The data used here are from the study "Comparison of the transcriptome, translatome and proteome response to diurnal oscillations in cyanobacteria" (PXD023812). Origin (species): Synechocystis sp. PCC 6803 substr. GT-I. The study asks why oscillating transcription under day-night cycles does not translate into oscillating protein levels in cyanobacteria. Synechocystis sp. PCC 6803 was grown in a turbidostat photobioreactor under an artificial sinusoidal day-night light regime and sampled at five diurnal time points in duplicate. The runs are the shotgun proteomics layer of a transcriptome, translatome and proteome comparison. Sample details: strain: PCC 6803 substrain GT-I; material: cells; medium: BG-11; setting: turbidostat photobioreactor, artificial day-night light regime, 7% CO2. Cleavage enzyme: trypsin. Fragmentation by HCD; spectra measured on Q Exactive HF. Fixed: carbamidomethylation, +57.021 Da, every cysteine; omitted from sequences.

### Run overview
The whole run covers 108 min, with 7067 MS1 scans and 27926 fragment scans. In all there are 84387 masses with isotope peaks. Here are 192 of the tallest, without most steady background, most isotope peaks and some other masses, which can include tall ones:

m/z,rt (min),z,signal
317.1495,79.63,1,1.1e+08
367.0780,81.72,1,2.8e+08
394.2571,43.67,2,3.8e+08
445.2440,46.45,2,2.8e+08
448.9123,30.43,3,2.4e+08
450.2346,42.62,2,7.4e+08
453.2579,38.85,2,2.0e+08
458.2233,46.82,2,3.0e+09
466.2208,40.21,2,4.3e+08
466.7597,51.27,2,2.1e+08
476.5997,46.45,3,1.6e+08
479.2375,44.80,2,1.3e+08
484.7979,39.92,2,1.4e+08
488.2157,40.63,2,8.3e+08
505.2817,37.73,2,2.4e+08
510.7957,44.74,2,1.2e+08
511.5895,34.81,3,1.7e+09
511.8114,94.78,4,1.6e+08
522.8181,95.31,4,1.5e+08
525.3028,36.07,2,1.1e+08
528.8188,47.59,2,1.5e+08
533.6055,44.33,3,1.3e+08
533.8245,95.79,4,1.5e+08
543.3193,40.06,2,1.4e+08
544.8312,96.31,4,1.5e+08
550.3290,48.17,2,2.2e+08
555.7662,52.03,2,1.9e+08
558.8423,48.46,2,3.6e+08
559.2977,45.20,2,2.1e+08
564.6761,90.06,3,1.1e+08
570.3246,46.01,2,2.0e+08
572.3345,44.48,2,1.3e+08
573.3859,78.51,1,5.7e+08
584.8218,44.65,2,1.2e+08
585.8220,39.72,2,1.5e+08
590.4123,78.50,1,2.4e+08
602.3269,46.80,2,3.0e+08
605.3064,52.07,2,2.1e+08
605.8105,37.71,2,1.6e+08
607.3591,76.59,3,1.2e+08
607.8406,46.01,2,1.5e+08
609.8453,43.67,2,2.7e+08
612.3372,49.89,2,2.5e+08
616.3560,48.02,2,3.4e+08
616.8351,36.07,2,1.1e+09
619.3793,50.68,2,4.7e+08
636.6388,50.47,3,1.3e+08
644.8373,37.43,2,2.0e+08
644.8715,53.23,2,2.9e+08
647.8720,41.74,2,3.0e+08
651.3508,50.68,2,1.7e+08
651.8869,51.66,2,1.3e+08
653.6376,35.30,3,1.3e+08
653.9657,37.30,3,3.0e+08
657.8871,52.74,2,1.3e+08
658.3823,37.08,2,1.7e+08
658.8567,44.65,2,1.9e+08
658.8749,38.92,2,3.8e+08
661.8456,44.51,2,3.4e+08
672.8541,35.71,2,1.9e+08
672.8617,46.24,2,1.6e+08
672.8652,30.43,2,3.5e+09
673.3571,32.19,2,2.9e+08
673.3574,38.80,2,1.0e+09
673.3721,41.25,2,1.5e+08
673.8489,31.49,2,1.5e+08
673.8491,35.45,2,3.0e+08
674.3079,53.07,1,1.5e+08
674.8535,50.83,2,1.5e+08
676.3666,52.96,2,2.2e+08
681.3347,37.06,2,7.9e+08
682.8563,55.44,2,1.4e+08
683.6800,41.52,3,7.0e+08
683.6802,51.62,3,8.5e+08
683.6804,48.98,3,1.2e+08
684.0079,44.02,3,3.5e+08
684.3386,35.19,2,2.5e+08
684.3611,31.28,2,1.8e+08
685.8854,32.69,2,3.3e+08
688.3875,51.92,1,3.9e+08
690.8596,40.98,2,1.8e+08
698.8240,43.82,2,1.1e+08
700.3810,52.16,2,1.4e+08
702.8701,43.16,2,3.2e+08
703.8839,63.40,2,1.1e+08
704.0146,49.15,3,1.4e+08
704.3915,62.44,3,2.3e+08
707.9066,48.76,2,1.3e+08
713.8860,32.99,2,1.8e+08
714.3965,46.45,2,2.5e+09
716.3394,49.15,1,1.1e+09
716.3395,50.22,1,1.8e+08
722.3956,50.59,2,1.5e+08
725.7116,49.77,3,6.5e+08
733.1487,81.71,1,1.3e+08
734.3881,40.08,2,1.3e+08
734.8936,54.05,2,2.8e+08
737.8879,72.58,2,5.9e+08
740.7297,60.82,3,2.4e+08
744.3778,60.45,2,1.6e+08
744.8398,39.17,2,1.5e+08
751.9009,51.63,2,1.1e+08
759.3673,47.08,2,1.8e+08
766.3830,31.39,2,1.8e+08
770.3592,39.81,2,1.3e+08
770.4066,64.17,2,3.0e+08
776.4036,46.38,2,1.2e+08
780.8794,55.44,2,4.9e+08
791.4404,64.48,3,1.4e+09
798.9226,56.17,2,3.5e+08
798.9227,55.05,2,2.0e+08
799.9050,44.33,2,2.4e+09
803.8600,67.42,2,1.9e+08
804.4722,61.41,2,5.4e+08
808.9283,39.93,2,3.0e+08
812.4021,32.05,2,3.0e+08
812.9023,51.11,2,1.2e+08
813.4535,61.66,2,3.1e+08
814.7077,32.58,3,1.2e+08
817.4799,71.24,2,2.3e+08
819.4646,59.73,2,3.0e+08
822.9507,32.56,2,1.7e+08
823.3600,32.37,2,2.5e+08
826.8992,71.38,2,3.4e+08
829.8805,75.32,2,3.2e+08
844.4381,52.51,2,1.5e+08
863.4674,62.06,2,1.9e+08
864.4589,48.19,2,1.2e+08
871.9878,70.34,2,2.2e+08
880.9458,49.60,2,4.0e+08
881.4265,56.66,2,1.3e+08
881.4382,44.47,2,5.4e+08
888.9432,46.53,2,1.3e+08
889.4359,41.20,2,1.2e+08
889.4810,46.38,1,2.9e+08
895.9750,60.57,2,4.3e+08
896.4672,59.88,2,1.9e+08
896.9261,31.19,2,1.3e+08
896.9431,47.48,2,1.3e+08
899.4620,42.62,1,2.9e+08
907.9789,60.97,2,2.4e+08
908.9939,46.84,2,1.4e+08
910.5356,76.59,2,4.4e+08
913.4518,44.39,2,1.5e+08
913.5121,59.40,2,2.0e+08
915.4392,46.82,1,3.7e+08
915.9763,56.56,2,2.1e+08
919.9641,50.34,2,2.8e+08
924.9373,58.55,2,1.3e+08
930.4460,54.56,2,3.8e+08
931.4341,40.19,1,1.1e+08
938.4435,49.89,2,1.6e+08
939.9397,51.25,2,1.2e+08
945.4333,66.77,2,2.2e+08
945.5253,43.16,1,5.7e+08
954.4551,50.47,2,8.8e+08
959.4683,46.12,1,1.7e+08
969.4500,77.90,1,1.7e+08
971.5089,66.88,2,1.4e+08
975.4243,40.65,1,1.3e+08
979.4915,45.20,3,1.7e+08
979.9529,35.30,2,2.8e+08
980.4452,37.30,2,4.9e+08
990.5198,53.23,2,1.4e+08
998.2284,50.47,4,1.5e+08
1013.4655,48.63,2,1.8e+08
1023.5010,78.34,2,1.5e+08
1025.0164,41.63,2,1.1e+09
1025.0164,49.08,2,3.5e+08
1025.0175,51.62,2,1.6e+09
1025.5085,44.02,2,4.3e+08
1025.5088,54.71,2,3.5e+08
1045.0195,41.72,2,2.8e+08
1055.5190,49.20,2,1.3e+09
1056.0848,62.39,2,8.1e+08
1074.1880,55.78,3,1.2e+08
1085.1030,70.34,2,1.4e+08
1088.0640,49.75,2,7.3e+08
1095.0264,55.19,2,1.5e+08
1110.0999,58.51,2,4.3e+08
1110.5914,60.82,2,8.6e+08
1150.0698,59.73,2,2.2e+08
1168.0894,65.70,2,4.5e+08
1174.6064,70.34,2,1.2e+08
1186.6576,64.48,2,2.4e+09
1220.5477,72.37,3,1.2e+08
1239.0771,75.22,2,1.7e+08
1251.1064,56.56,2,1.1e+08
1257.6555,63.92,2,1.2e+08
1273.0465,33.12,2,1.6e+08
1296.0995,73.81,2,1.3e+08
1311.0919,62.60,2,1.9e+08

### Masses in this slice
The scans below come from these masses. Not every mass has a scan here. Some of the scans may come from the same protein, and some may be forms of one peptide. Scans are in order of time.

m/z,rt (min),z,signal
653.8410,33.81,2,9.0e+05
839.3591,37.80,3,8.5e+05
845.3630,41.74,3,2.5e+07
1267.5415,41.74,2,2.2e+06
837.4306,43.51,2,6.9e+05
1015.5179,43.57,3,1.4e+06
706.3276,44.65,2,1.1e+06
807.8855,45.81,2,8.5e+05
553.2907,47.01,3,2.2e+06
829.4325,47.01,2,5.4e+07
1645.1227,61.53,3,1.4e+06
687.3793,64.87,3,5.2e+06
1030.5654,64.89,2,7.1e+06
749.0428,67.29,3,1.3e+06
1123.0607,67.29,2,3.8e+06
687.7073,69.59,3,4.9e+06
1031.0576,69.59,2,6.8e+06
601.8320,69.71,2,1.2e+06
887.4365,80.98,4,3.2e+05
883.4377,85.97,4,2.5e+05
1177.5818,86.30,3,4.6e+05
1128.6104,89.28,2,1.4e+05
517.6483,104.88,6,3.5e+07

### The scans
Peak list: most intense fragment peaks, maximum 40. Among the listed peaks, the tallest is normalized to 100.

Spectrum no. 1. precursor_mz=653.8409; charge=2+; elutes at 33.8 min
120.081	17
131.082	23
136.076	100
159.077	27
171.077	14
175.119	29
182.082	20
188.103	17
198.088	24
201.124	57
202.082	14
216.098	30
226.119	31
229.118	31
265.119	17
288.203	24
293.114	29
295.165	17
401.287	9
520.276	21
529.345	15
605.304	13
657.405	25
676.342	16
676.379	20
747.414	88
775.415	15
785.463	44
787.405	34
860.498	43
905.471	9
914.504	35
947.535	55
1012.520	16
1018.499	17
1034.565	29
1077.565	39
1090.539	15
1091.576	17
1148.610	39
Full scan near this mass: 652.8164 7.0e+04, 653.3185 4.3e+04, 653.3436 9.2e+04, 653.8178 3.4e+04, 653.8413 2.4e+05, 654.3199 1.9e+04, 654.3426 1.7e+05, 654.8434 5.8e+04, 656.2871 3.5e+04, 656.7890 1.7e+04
Assignments: [(182.082, "y1 +Y"), (295.165, "y2 +L"), (520.276, "y4 +PQ"), (676.379, "y5 +R"), (747.414, "y6 +A"), (860.498, "y7 +L"), (947.535, "y8 +S"), (1034.565, "y9 +S"), (1091.576, "y10 +G"), (1148.610, "y11 +G"), (159.077, "b2 +AS"), (216.098, "b3 +G"), (787.405, "b9"), (1012.520, "b11 +PQ"), (198.088, "b3-18"), (131.082, "a2"), (188.103, "a3"), (201.124, "internal-SL"), (202.082, "internal-SGG"), (226.119, "internal-PQ"), (136.076, "Y immonium")]
Hits:
#1 ASGGSSLARPQLY (prob. 0.99)
Protein: Phycobiliprotein ApcE (apcE, Q55544)

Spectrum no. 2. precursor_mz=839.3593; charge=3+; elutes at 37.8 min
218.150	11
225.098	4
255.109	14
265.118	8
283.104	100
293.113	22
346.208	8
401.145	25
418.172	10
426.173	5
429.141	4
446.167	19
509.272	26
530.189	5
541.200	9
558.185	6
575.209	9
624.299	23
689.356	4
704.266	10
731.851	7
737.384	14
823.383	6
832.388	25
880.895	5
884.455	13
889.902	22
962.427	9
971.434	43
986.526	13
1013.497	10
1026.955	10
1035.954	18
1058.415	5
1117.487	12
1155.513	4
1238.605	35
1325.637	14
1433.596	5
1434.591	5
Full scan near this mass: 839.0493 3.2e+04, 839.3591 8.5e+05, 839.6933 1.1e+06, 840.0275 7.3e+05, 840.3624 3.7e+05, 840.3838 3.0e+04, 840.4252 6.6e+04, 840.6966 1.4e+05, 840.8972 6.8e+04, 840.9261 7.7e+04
Assignments: [(218.150, "y2 +AK"), (346.208, "y3 +Q"), (509.272, "y4 +Y"), (624.299, "y5 +D"), (737.384, "y6 +I"), (884.455, "y7 +F"), (1013.497, "y8 +E"), (1238.605, "y10 +PQ"), (1325.637, "y11 +S"), (731.851, "y12^2 +H"), (832.388, "y15^2 +GGS"), (889.902, "y16^2 +D"), (971.434, "y17^2 +Y"), (1035.954, "y18^2 +E"), (1117.487, "y19^2 +Y"), (283.104, "b3 +N(-17.03)GQ"), (446.167, "b4 +Y"), (575.209, "b5 +E"), (823.383, "y15-18^2"), (880.895, "y16-18^2"), (962.427, "y17-18^2"), (1026.955, "y18-18^2"), (429.141, "b4-17"), (558.185, "b5-17"), (255.109, "a3"), (418.172, "a4"), (225.098, "internal-SH"), (265.118, "internal-YE-28"), (293.113, "internal-YE")]
Hits:
#1 N(-17.03)GQYEYDGGSHSPQEFIDYQAK (prob. 0.60)
#2 NGQ(-17.03)YEYDGGSHSPQEFIDYQAK (prob. 0.15)
Localization is not certain.
Protein: Enolase (eno, P77972), if the peptide is right

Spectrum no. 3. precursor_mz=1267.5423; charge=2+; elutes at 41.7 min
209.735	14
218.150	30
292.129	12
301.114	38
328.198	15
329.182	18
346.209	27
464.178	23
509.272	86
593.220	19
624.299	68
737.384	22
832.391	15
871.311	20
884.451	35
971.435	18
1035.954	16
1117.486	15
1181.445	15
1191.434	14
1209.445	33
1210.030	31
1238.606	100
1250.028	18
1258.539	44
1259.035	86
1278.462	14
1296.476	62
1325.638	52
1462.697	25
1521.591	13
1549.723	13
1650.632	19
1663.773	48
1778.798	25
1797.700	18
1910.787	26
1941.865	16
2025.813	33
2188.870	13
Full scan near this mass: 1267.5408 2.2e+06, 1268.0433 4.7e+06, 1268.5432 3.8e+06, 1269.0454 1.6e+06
Assignments: [(218.150, "y2 +AK"), (346.209, "y3 +Q"), (509.272, "y4 +Y"), (624.299, "y5 +D"), (737.384, "y6 +I"), (884.451, "y7 +F"), (1238.606, "y10 +PQE"), (1325.638, "y11 +S"), (1462.697, "y12 +H"), (1549.723, "y13 +S"), (1663.773, "y15 +GG"), (832.391, "y15^2"), (1778.798, "y16 +D"), (1941.865, "y17 +Y"), (971.435, "y17^2"), (1035.954, "y18^2 +E"), (1117.486, "y19^2 +Y"), (1210.030, "y21^2 +GQ"), (301.114, "b3 +N(+0.98)GQ"), (464.178, "b4 +Y"), (593.220, "b5 +E"), (871.311, "b7 +YD"), (1209.445, "b11"), (1296.476, "b12 +S"), (1521.591, "b14 +PQ"), (1650.632, "b15 +E"), (1797.700, "b16 +F"), (1910.787, "b17 +I"), (2025.813, "b18 +D"), (2188.870, "b19 +Y"), (328.198, "y3-18"), (329.182, "y3-17"), (1191.434, "b11-18"), (1278.462, "b12-18"), (1181.445, "a11"), (1258.539, "prec-18^2"), (1259.035, "prec-17^2"), (292.129, "internal-QY")]
Hits:
#1 N(+0.98)GQYEYDGGSHSPQEFIDYQAK (prob. 0.99)
Protein: Enolase (eno, P77972)

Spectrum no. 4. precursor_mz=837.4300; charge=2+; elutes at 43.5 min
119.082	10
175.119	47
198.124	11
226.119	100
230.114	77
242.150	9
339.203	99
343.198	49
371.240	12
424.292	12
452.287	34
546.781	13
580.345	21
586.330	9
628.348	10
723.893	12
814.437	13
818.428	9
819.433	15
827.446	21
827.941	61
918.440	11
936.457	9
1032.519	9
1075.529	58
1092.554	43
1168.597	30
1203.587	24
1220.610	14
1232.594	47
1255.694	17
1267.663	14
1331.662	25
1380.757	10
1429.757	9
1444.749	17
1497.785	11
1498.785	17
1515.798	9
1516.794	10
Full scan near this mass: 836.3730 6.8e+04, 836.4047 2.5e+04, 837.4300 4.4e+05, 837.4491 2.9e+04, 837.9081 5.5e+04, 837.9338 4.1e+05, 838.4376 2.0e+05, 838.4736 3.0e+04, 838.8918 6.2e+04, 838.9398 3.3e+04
Assignments: [(175.119, "y1 +R"), (371.240, "y3 +PV"), (586.330, "y5 +TN"), (1232.594, "y11"), (1331.662, "y12 +V"), (1444.749, "y13 +L"), (230.114, "b2 +TQ"), (343.198, "b3 +L"), (1168.597, "y11-64"), (1267.663, "y12-64"), (1380.757, "y13-64")]
Hits:
#1 TQLVGDDLM(+15.99)VTNPVR (prob. 0.90)
Protein: Enolase (eno, P77972)

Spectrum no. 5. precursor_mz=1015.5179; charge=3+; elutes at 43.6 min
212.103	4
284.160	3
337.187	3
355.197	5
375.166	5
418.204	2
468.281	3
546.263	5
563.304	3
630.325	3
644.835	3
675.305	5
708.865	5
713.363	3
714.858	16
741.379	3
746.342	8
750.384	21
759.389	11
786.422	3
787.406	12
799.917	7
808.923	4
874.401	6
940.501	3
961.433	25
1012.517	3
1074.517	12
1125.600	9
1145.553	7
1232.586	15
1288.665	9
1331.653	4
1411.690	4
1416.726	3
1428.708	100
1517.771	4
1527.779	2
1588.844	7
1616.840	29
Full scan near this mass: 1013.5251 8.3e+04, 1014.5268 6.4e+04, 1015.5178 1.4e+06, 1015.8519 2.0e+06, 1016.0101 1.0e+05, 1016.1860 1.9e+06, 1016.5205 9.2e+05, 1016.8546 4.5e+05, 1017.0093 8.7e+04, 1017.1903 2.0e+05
Assignments: [(418.204, "y3 +QDR"), (546.263, "y4 +Q"), (675.305, "y5 +E"), (746.342, "y6 +A"), (874.401, "y7 +Q"), (961.433, "y8 +S"), (1074.517, "y9 +I"), (1145.553, "y10 +A"), (1232.586, "y11 +S"), (1331.653, "y12 +V"), (1428.708, "y13 +P"), (714.858, "y13^2"), (1527.779, "y14 +V"), (787.406, "b9"), (1012.517, "b11 +PQ"), (1125.600, "b12 +L"), (563.304, "b12^2"), (1288.665, "b13 +Y"), (644.835, "b13^2"), (1416.726, "b14 +Q"), (708.865, "b14^2"), (1517.771, "b15 +T"), (759.389, "b15^2"), (1616.840, "b16 +V"), (808.923, "b16^2"), (1411.690, "y13-17"), (750.384, "b15-18^2"), (799.917, "b16-18^2"), (1588.844, "a16"), (284.160, "internal-PVS"), (355.197, "internal-PVSA"), (468.281, "internal-PVSAI"), (630.325, "internal-PQLYQ")]
Hits:
#1 ASGGSSLARPQLYQTVPVSAISQAEQQDR (prob. 0.99)
Protein: Phycobiliprotein ApcE (apcE, Q55544)

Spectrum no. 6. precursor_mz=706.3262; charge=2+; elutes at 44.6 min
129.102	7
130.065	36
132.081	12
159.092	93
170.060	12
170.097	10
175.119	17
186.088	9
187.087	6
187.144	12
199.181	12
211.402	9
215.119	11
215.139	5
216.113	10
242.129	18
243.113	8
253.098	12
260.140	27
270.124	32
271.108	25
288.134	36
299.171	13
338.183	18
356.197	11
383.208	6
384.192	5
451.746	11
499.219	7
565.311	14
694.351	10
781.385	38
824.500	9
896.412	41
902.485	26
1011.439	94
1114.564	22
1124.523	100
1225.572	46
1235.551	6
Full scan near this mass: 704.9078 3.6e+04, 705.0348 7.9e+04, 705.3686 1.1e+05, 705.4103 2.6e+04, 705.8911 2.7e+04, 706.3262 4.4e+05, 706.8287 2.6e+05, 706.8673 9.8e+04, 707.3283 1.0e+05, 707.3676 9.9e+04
Assignments: [(175.119, "y1 +R"), (338.183, "y2 +Y"), (565.311, "y4 +NL"), (694.351, "y5 +E"), (781.385, "y6 +S"), (896.412, "y7 +D"), (1011.439, "y8 +D"), (1124.523, "y9 +I"), (1225.572, "y10 +T"), (288.134, "b2 +WT"), (270.124, "b2-18"), (383.208, "b3-18"), (260.140, "a2"), (187.144, "internal-TI-28"), (215.139, "internal-TI"), (159.092, "W immonium")]
Hits:
#1 WTIDDSENLYR (prob. 0.99)
Protein: Biosynthetic arginine decarboxylase 1 (speA1, P74576)

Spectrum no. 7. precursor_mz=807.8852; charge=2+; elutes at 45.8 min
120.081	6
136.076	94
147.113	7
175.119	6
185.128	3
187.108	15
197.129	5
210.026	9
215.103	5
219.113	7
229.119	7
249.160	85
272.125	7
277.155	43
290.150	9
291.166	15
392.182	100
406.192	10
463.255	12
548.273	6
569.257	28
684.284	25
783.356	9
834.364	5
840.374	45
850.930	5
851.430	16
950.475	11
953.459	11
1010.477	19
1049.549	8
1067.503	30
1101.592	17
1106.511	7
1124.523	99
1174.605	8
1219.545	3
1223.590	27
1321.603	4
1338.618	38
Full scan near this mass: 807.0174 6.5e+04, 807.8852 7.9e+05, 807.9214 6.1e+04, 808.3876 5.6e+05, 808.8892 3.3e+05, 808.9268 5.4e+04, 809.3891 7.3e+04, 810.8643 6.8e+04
Assignments: [(147.113, "y1 +K"), (291.166, "y3 +GS"), (406.192, "y4 +D"), (569.257, "y5 +Y"), (684.284, "y6 +D"), (783.356, "y7 +V"), (840.374, "y8 +G"), (953.459, "y9 +L"), (1010.477, "y10 +G"), (1067.503, "y11 +G"), (1124.523, "y12 +G"), (1223.590, "y13 +V"), (1338.618, "y14 +D"), (277.155, "b2 +YL"), (392.182, "b3 +D"), (548.273, "b5 +VG"), (1106.511, "y12-18"), (1321.603, "y14-17"), (249.160, "a2"), (187.108, "internal-DV-28"), (215.103, "internal-DV"), (229.119, "internal-LD"), (272.125, "internal-DVG"), (136.076, "Y immonium")]
Hits:
#1 YLDVGGGLGVDYDGSK (prob. 0.99)
Protein: Biosynthetic arginine decarboxylase 1 (speA1, P74576)

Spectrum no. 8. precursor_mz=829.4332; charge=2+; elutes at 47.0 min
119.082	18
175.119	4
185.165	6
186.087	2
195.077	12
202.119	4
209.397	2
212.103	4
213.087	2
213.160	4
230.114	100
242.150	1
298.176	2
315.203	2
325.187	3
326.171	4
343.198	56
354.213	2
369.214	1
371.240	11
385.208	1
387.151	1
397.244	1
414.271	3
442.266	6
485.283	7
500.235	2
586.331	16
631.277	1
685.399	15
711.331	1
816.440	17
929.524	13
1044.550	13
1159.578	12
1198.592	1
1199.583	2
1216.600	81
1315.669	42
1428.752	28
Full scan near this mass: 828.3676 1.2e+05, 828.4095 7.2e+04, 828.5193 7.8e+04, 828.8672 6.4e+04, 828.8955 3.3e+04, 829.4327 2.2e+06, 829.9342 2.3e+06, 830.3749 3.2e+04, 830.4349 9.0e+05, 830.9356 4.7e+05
Compared with scan 4, the neutral mass is about 15.99 Da lighter. The peaks in common include scan 4's b2, b3, y1, y3 and y5. Shifted by that mass: that scan's y11 to 1216.600, y12 to 1315.669, y13 to 1428.752.
Assignments: [(175.119, "y1 +R"), (371.240, "y3 +PV"), (485.283, "y4 +N"), (586.331, "y5 +T"), (685.399, "y6 +V"), (816.440, "y7 +M"), (929.524, "y8 +L"), (1044.550, "y9 +D"), (1159.578, "y10 +D"), (1216.600, "y11 +G"), (1315.669, "y12 +V"), (1428.752, "y13 +L"), (230.114, "b2 +TQ"), (343.198, "b3 +L"), (442.266, "b4 +V"), (354.213, "y3-17"), (1198.592, "y11-18"), (1199.583, "y11-17"), (212.103, "b2-18"), (213.087, "b2-17"), (325.187, "b3-18"), (326.171, "b3-17"), (711.331, "b7-18"), (202.119, "a2"), (315.203, "a3"), (414.271, "a4"), (185.165, "internal-LV-28"), (213.160, "internal-LV"), (242.150, "internal-QL"), (385.208, "internal-LVGD"), (387.151, "internal-VGDD")]
Hits:
#1 TQLVGDDLMVTNPVR (prob. 0.99)
Protein: Enolase (eno, P77972)

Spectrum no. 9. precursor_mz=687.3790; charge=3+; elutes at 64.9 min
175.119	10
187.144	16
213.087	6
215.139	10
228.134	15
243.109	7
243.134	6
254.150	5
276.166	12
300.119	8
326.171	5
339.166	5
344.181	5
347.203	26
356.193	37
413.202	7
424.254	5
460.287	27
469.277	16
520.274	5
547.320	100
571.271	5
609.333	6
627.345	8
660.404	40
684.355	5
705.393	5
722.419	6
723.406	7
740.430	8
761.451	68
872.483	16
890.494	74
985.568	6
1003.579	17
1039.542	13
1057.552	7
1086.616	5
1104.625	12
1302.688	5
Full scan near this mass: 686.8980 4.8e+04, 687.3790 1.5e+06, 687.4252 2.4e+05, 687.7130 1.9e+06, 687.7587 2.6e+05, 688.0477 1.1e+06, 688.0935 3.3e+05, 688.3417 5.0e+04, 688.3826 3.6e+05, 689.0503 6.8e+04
Assignments: [(175.119, "y1 +R"), (276.166, "y2 +T"), (347.203, "y3 +A"), (460.287, "y4 +L"), (547.320, "y5 +S"), (660.404, "y6 +I"), (761.451, "y7 +T"), (890.494, "y8 +E"), (1003.579, "y9 +L"), (1104.625, "y10 +T"), (228.134, "b2 +LN"), (356.193, "b3 +Q"), (469.277, "b4 +I"), (627.345, "b6 +GT"), (740.430, "b7 +L"), (1057.552, "b10 +SET"), (872.483, "y8-18"), (985.568, "y9-18"), (1086.616, "y10-18"), (1302.688, "y12-18"), (339.166, "b3-17"), (609.333, "b6-18"), (722.419, "b7-18"), (723.406, "b7-17"), (1039.542, "b10-18"), (187.144, "internal-TL-28"), (215.139, "internal-TL"), (243.109, "internal-NQ"), (243.134, "internal-LE"), (326.171, "internal-ETL-18"), (344.181, "internal-ETL")]
Hits:
#1 LNQIGTLSETLETISLATR (prob. 0.99)
Protein: Enolase (eno, P77972)

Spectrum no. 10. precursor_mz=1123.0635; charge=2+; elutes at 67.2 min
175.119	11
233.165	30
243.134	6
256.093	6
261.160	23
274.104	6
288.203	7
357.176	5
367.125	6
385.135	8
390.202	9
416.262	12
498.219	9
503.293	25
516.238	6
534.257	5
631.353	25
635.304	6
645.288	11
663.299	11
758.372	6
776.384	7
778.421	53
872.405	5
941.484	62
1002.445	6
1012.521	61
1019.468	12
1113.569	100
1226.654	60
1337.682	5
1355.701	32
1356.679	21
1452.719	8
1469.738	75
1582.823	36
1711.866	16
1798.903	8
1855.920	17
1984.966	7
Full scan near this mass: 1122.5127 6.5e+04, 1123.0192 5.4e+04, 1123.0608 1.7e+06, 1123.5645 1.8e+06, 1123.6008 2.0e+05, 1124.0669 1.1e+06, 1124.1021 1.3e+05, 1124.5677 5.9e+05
Assignments: [(175.119, "y1 +R"), (288.203, "y2 +L"), (416.262, "y4 +GA"), (503.293, "y5 +S"), (631.353, "y6 +Q"), (778.421, "y7 +F"), (941.484, "y8 +Y"), (1012.521, "y9 +A"), (1113.569, "y10 +T"), (1226.654, "y11 +L"), (1355.701, "y12 +E"), (1469.738, "y13 +N"), (1582.823, "y14 +L"), (1711.866, "y15 +E"), (1798.903, "y16 +S"), (1855.920, "y17 +G"), (1984.966, "y18 +E"), (261.160, "b2 +FL"), (390.202, "b3 +E"), (534.257, "b5 +GS"), (663.299, "b6 +E"), (776.384, "b7 +L"), (1019.468, "b9 +NE"), (1337.682, "y12-18"), (1452.719, "y13-17"), (645.288, "b6-18"), (758.372, "b7-18"), (1002.445, "b9-17"), (233.165, "a2"), (635.304, "a6"), (243.134, "internal-LE"), (256.093, "internal-EGS-18"), (274.104, "internal-EGS"), (357.176, "internal-ELN")]
Hits:
#1 FLEGSELNELTAYFQSGALR (prob. 0.99)
Protein: Phycobiliprotein ApcE (apcE, Q55544)

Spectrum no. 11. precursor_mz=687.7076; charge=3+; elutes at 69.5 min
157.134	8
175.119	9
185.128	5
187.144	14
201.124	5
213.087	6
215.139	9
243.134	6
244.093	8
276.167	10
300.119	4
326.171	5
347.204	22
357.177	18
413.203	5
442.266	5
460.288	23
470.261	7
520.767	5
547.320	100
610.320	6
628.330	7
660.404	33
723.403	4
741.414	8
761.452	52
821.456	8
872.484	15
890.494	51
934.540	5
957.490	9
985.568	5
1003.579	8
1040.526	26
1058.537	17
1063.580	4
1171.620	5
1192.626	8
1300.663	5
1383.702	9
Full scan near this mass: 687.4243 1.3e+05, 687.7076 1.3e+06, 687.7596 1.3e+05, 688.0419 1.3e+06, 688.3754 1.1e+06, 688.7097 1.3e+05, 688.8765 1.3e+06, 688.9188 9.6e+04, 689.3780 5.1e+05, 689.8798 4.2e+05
Against scan 9, this peptide measures about 0.99 Da heavier. Recurring here: that scan's y2, y3, y4, y5, y6, y7, y8 and y9. Shifted by that mass: scan 9's b3 to 357.177, b4 to 470.261, b6 to 628.330, b7 to 741.414, b10 to 1058.537.
Assignments: [(175.119, "y1 +R"), (276.167, "y2 +T"), (347.204, "y3 +A"), (460.288, "y4 +L"), (547.320, "y5 +S"), (660.404, "y6 +I"), (761.452, "y7 +T"), (890.494, "y8 +E"), (1003.579, "y9 +L"), (357.177, "b3 +LN(+0.98)Q"), (470.261, "b4 +I"), (628.330, "b6 +GT"), (741.414, "b7 +L"), (957.490, "b9 +SE"), (1058.537, "b10 +T"), (1171.620, "b11 +L"), (1300.663, "b12 +E"), (872.484, "y8-18"), (985.568, "y9-18"), (610.320, "b6-18"), (723.403, "b7-18"), (1040.526, "b10-18"), (1383.702, "b13-18"), (201.124, "a2"), (442.266, "a4"), (157.134, "internal-LA-28"), (185.128, "internal-LA"), (187.144, "internal-TL-28"), (215.139, "internal-TL"), (243.134, "internal-LE"), (244.093, "internal-N(+0.98)Q")]
Hits:
#1 LN(+0.98)QIGTLSETLETISLATR (prob. 0.90)
#2 LNQ(+0.98)IGTLSETLETISLATR (prob. 0.05)
Localization is not certain.
Protein: Enolase (eno, P77972)

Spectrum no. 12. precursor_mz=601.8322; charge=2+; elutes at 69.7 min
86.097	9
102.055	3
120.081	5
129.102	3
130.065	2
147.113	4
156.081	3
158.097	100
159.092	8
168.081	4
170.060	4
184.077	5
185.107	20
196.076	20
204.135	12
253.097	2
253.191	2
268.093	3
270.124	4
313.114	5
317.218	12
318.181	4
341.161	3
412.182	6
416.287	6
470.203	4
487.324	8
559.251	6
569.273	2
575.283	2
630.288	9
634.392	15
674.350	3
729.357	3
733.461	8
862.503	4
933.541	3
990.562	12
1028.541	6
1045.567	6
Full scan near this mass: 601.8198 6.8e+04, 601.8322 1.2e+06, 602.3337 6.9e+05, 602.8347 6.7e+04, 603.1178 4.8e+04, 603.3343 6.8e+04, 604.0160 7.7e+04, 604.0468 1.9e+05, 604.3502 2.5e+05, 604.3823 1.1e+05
Assignments: [(147.113, "y1 +K"), (204.135, "y2 +G"), (317.218, "y3 +L"), (416.287, "y4 +V"), (487.324, "y5 +A"), (634.392, "y6 +F"), (733.461, "y7 +V"), (862.503, "y8 +E"), (933.541, "y9 +A"), (990.562, "y10 +G"), (270.124, "b2 +(+26.02)-WG"), (341.161, "b3 +A"), (470.203, "b4 +E"), (569.273, "b5 +V"), (129.102, "y1-18"), (185.107, "a1"), (318.181, "internal-VFA"), (86.097, "L/I immonium"), (102.055, "E immonium"), (120.081, "F immonium"), (159.092, "W immonium")]
Hits:
#1 (+26.02)-WGAEVFAVLGK (prob. 0.75)
Protein: Enolase (eno, P77972), if the peptide is right

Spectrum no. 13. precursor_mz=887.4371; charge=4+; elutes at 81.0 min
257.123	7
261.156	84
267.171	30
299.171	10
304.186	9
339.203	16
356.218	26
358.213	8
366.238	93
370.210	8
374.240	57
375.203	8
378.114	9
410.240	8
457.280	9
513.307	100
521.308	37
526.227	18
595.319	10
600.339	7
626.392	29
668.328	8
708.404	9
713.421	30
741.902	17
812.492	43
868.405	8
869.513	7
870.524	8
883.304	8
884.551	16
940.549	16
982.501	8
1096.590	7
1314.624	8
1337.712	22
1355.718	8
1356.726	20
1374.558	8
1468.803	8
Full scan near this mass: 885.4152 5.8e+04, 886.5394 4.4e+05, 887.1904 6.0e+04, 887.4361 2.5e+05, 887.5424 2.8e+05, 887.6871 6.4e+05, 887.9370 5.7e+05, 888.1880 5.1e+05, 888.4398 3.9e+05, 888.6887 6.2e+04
Assignments: [(356.218, "b3 +LLE"), (600.339, "b5 +PF"), (713.421, "b6 +L"), (812.492, "b7 +V"), (940.549, "b8 +Q"), (1355.718, "b12"), (1468.803, "b13 +I"), (1337.712, "b12-18")]
Hits:
#1 LLEPFLVQADQTILGQAPAAVAEEEAEM(+15.99)M(+15.99)TLGE (prob. 0.60)
Protein: Slr0146 protein (slr0146, P74445), if the peptide is right

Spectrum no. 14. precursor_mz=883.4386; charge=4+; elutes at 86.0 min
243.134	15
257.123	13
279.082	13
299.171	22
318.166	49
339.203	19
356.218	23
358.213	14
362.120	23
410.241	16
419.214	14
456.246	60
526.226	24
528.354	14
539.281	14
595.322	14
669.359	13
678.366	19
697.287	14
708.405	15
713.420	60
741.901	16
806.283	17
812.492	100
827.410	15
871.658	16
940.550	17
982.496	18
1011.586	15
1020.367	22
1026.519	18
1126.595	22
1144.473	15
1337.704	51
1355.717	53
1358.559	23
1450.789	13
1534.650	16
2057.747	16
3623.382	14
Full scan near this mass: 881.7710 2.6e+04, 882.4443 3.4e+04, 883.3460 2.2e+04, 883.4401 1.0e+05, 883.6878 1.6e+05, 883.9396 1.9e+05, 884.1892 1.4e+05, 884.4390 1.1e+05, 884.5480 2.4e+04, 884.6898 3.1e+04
Assignments: [(318.166, "y3 +LGE"), (419.214, "y4 +T"), (697.287, "y6 +M(+15.99)M"), (356.218, "b3 +LLE"), (713.420, "b6 +PFL"), (812.492, "b7 +V"), (940.550, "b8 +Q"), (1011.586, "b9 +A"), (1355.717, "b12 +DQT"), (1337.704, "b12-18"), (1450.789, "b13-18"), (243.134, "internal-LE"), (257.123, "internal-GQA"), (279.082, "internal-M(+15.99)M"), (299.171, "internal-VQA"), (339.203, "internal-PAAV"), (358.213, "internal-PFL"), (410.241, "internal-PAAVA"), (539.281, "internal-PAAVAE")]
Hits:
#1 LLEPFLVQADQTILGQAPAAVAEEEAEM(+15.99)MTLGE (prob. 0.50)
#2 LLEPFLVQADQTILGQAPAAVAEEEAEMM(+15.99)TLGE (prob. 0.40)
Localization is not certain.
Protein: Slr0146 protein (slr0146, P74445)

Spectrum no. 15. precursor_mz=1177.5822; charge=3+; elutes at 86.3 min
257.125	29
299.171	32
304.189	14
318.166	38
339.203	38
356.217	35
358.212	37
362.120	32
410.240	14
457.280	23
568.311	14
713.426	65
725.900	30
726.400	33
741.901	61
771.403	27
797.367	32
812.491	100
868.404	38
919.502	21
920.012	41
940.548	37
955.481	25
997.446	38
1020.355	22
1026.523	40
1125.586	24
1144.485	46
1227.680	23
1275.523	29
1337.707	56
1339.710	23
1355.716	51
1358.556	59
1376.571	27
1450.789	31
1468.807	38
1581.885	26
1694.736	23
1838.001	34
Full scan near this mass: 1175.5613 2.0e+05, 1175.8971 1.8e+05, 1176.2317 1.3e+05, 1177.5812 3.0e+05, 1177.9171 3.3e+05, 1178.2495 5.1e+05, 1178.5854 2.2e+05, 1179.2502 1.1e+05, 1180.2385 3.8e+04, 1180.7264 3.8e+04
Assignments: [(318.166, "y3 +LGE"), (356.217, "b3 +LLE"), (713.426, "b6 +PFL"), (812.491, "b7 +V"), (940.548, "b8 +Q"), (1355.716, "b12"), (1468.807, "b13 +I"), (1581.885, "b14 +L"), (1838.001, "b17 +GQA"), (1337.707, "b12-18"), (1450.789, "b13-18"), (257.125, "internal-GQA"), (299.171, "internal-VQA"), (339.203, "internal-PAAV"), (358.212, "internal-PFL"), (410.240, "internal-PAAVA"), (457.280, "internal-PFLV")]
Hits:
#1 LLEPFLVQADQTILGQAPAAVAEEEAEM(+15.99)MTLGE (prob. 0.55)
#2 LLEPFLVQADQTILGQAPAAVAEEEAEMM(+15.99)TLGE (prob. 0.35)
Localization is not certain.
Protein: Slr0146 protein (slr0146, P74445)

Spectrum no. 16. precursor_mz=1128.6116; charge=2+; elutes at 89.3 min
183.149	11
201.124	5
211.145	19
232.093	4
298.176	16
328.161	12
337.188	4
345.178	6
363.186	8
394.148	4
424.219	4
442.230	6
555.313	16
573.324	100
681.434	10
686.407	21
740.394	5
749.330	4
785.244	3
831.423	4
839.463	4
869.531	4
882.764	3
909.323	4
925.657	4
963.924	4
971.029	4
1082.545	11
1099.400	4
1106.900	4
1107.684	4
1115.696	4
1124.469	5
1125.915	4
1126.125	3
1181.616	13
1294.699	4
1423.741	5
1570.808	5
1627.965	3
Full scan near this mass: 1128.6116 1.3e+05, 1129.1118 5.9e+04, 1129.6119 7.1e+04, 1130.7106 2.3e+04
Assignments: [(363.186, "y4"), (573.324, "y6 +PL"), (686.407, "y7 +L"), (328.161, "b3 +AQQ"), (740.394, "b7"), (839.463, "b8 +V"), (1082.545, "b10 +DQ"), (1181.616, "b11 +V"), (1294.699, "b12 +L"), (1423.741, "b13 +E"), (1570.808, "b14 +F"), (201.124, "y2-18"), (345.178, "y4-18"), (555.313, "y6-18"), (424.219, "b4-17"), (183.149, "internal-LP-28"), (211.145, "internal-LP"), (232.093, "internal-SGS"), (298.176, "internal-PLS"), (442.230, "internal-VDQV")]
Hits:
#1 AQQLGLEVDQVLEFLPLSGSL (prob. 0.99)
Protein: Slr1236 protein (slr1236, P73483)

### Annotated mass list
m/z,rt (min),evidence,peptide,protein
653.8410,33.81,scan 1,ASGGSSLARPQLY,apcE
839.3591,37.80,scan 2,N(-17.03)GQYEYDGGSHSPQEFIDYQAK (uncertain),"eno, if the peptide is right"
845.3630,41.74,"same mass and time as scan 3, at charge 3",N(+0.98)GQYEYDGGSHSPQEFIDYQAK,eno
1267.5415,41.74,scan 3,N(+0.98)GQYEYDGGSHSPQEFIDYQAK,eno
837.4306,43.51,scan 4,TQLVGDDLM(+15.99)VTNPVR,eno
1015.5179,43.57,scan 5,ASGGSSLARPQLYQTVPVSAISQAEQQDR,apcE
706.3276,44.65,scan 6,WTIDDSENLYR,speA1
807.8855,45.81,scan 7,YLDVGGGLGVDYDGSK,speA1
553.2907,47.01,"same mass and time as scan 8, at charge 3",TQLVGDDLMVTNPVR,eno
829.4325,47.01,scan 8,TQLVGDDLMVTNPVR,eno
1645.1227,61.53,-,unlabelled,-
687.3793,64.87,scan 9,LNQIGTLSETLETISLATR,eno
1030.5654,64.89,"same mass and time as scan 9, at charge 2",LNQIGTLSETLETISLATR,eno
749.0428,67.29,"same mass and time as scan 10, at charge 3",FLEGSELNELTAYFQSGALR,apcE
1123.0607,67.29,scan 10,FLEGSELNELTAYFQSGALR,apcE
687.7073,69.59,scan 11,LN(+0.98)QIGTLSETLETISLATR (site uncertain),eno
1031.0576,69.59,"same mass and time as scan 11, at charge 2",LN(+0.98)QIGTLSETLETISLATR (site uncertain),eno
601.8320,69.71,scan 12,(+26.02)-WGAEVFAVLGK (uncertain),"eno, if the peptide is right"
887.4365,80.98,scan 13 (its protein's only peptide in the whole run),LLEPFLVQADQTILGQAPAAVAEEEAEM(+15.99)M(+15.99)TLGE (uncertain),"Slr0146 protein (P74445), if the peptide is right (rests on one peptide)"
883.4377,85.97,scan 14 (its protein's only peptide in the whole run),LLEPFLVQADQTILGQAPAAVAEEEAEM(+15.99)MTLGE (site uncertain),Slr0146 protein (P74445) (rests on one peptide)
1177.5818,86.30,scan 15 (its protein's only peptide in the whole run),LLEPFLVQADQTILGQAPAAVAEEEAEM(+15.99)MTLGE (site uncertain),Slr0146 protein (P74445) (rests on one peptide)
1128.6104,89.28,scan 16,AQQLGLEVDQVLEFLPLSGSL,Slr1236 protein (P73483)
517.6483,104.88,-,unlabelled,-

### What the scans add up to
- Scans 1, 5 and 10: 3 peptides of Phycobiliprotein ApcE (apcE, Q55544). These scans cover residues 5-53 of its 896 residues.
- Scans 3, 4, 8, 9 and 11: 3 peptides of Enolase (eno, P77972). These scans cover residues 257-278, 311-325 and 342-360 of its 432 residues. Scans 2 and 12 may belong here too.
- Scans 6 and 7: 2 peptides of Biosynthetic arginine decarboxylase 1 (speA1, P74576). These scans cover residues 45-55 and 331-346 of its 695 residues.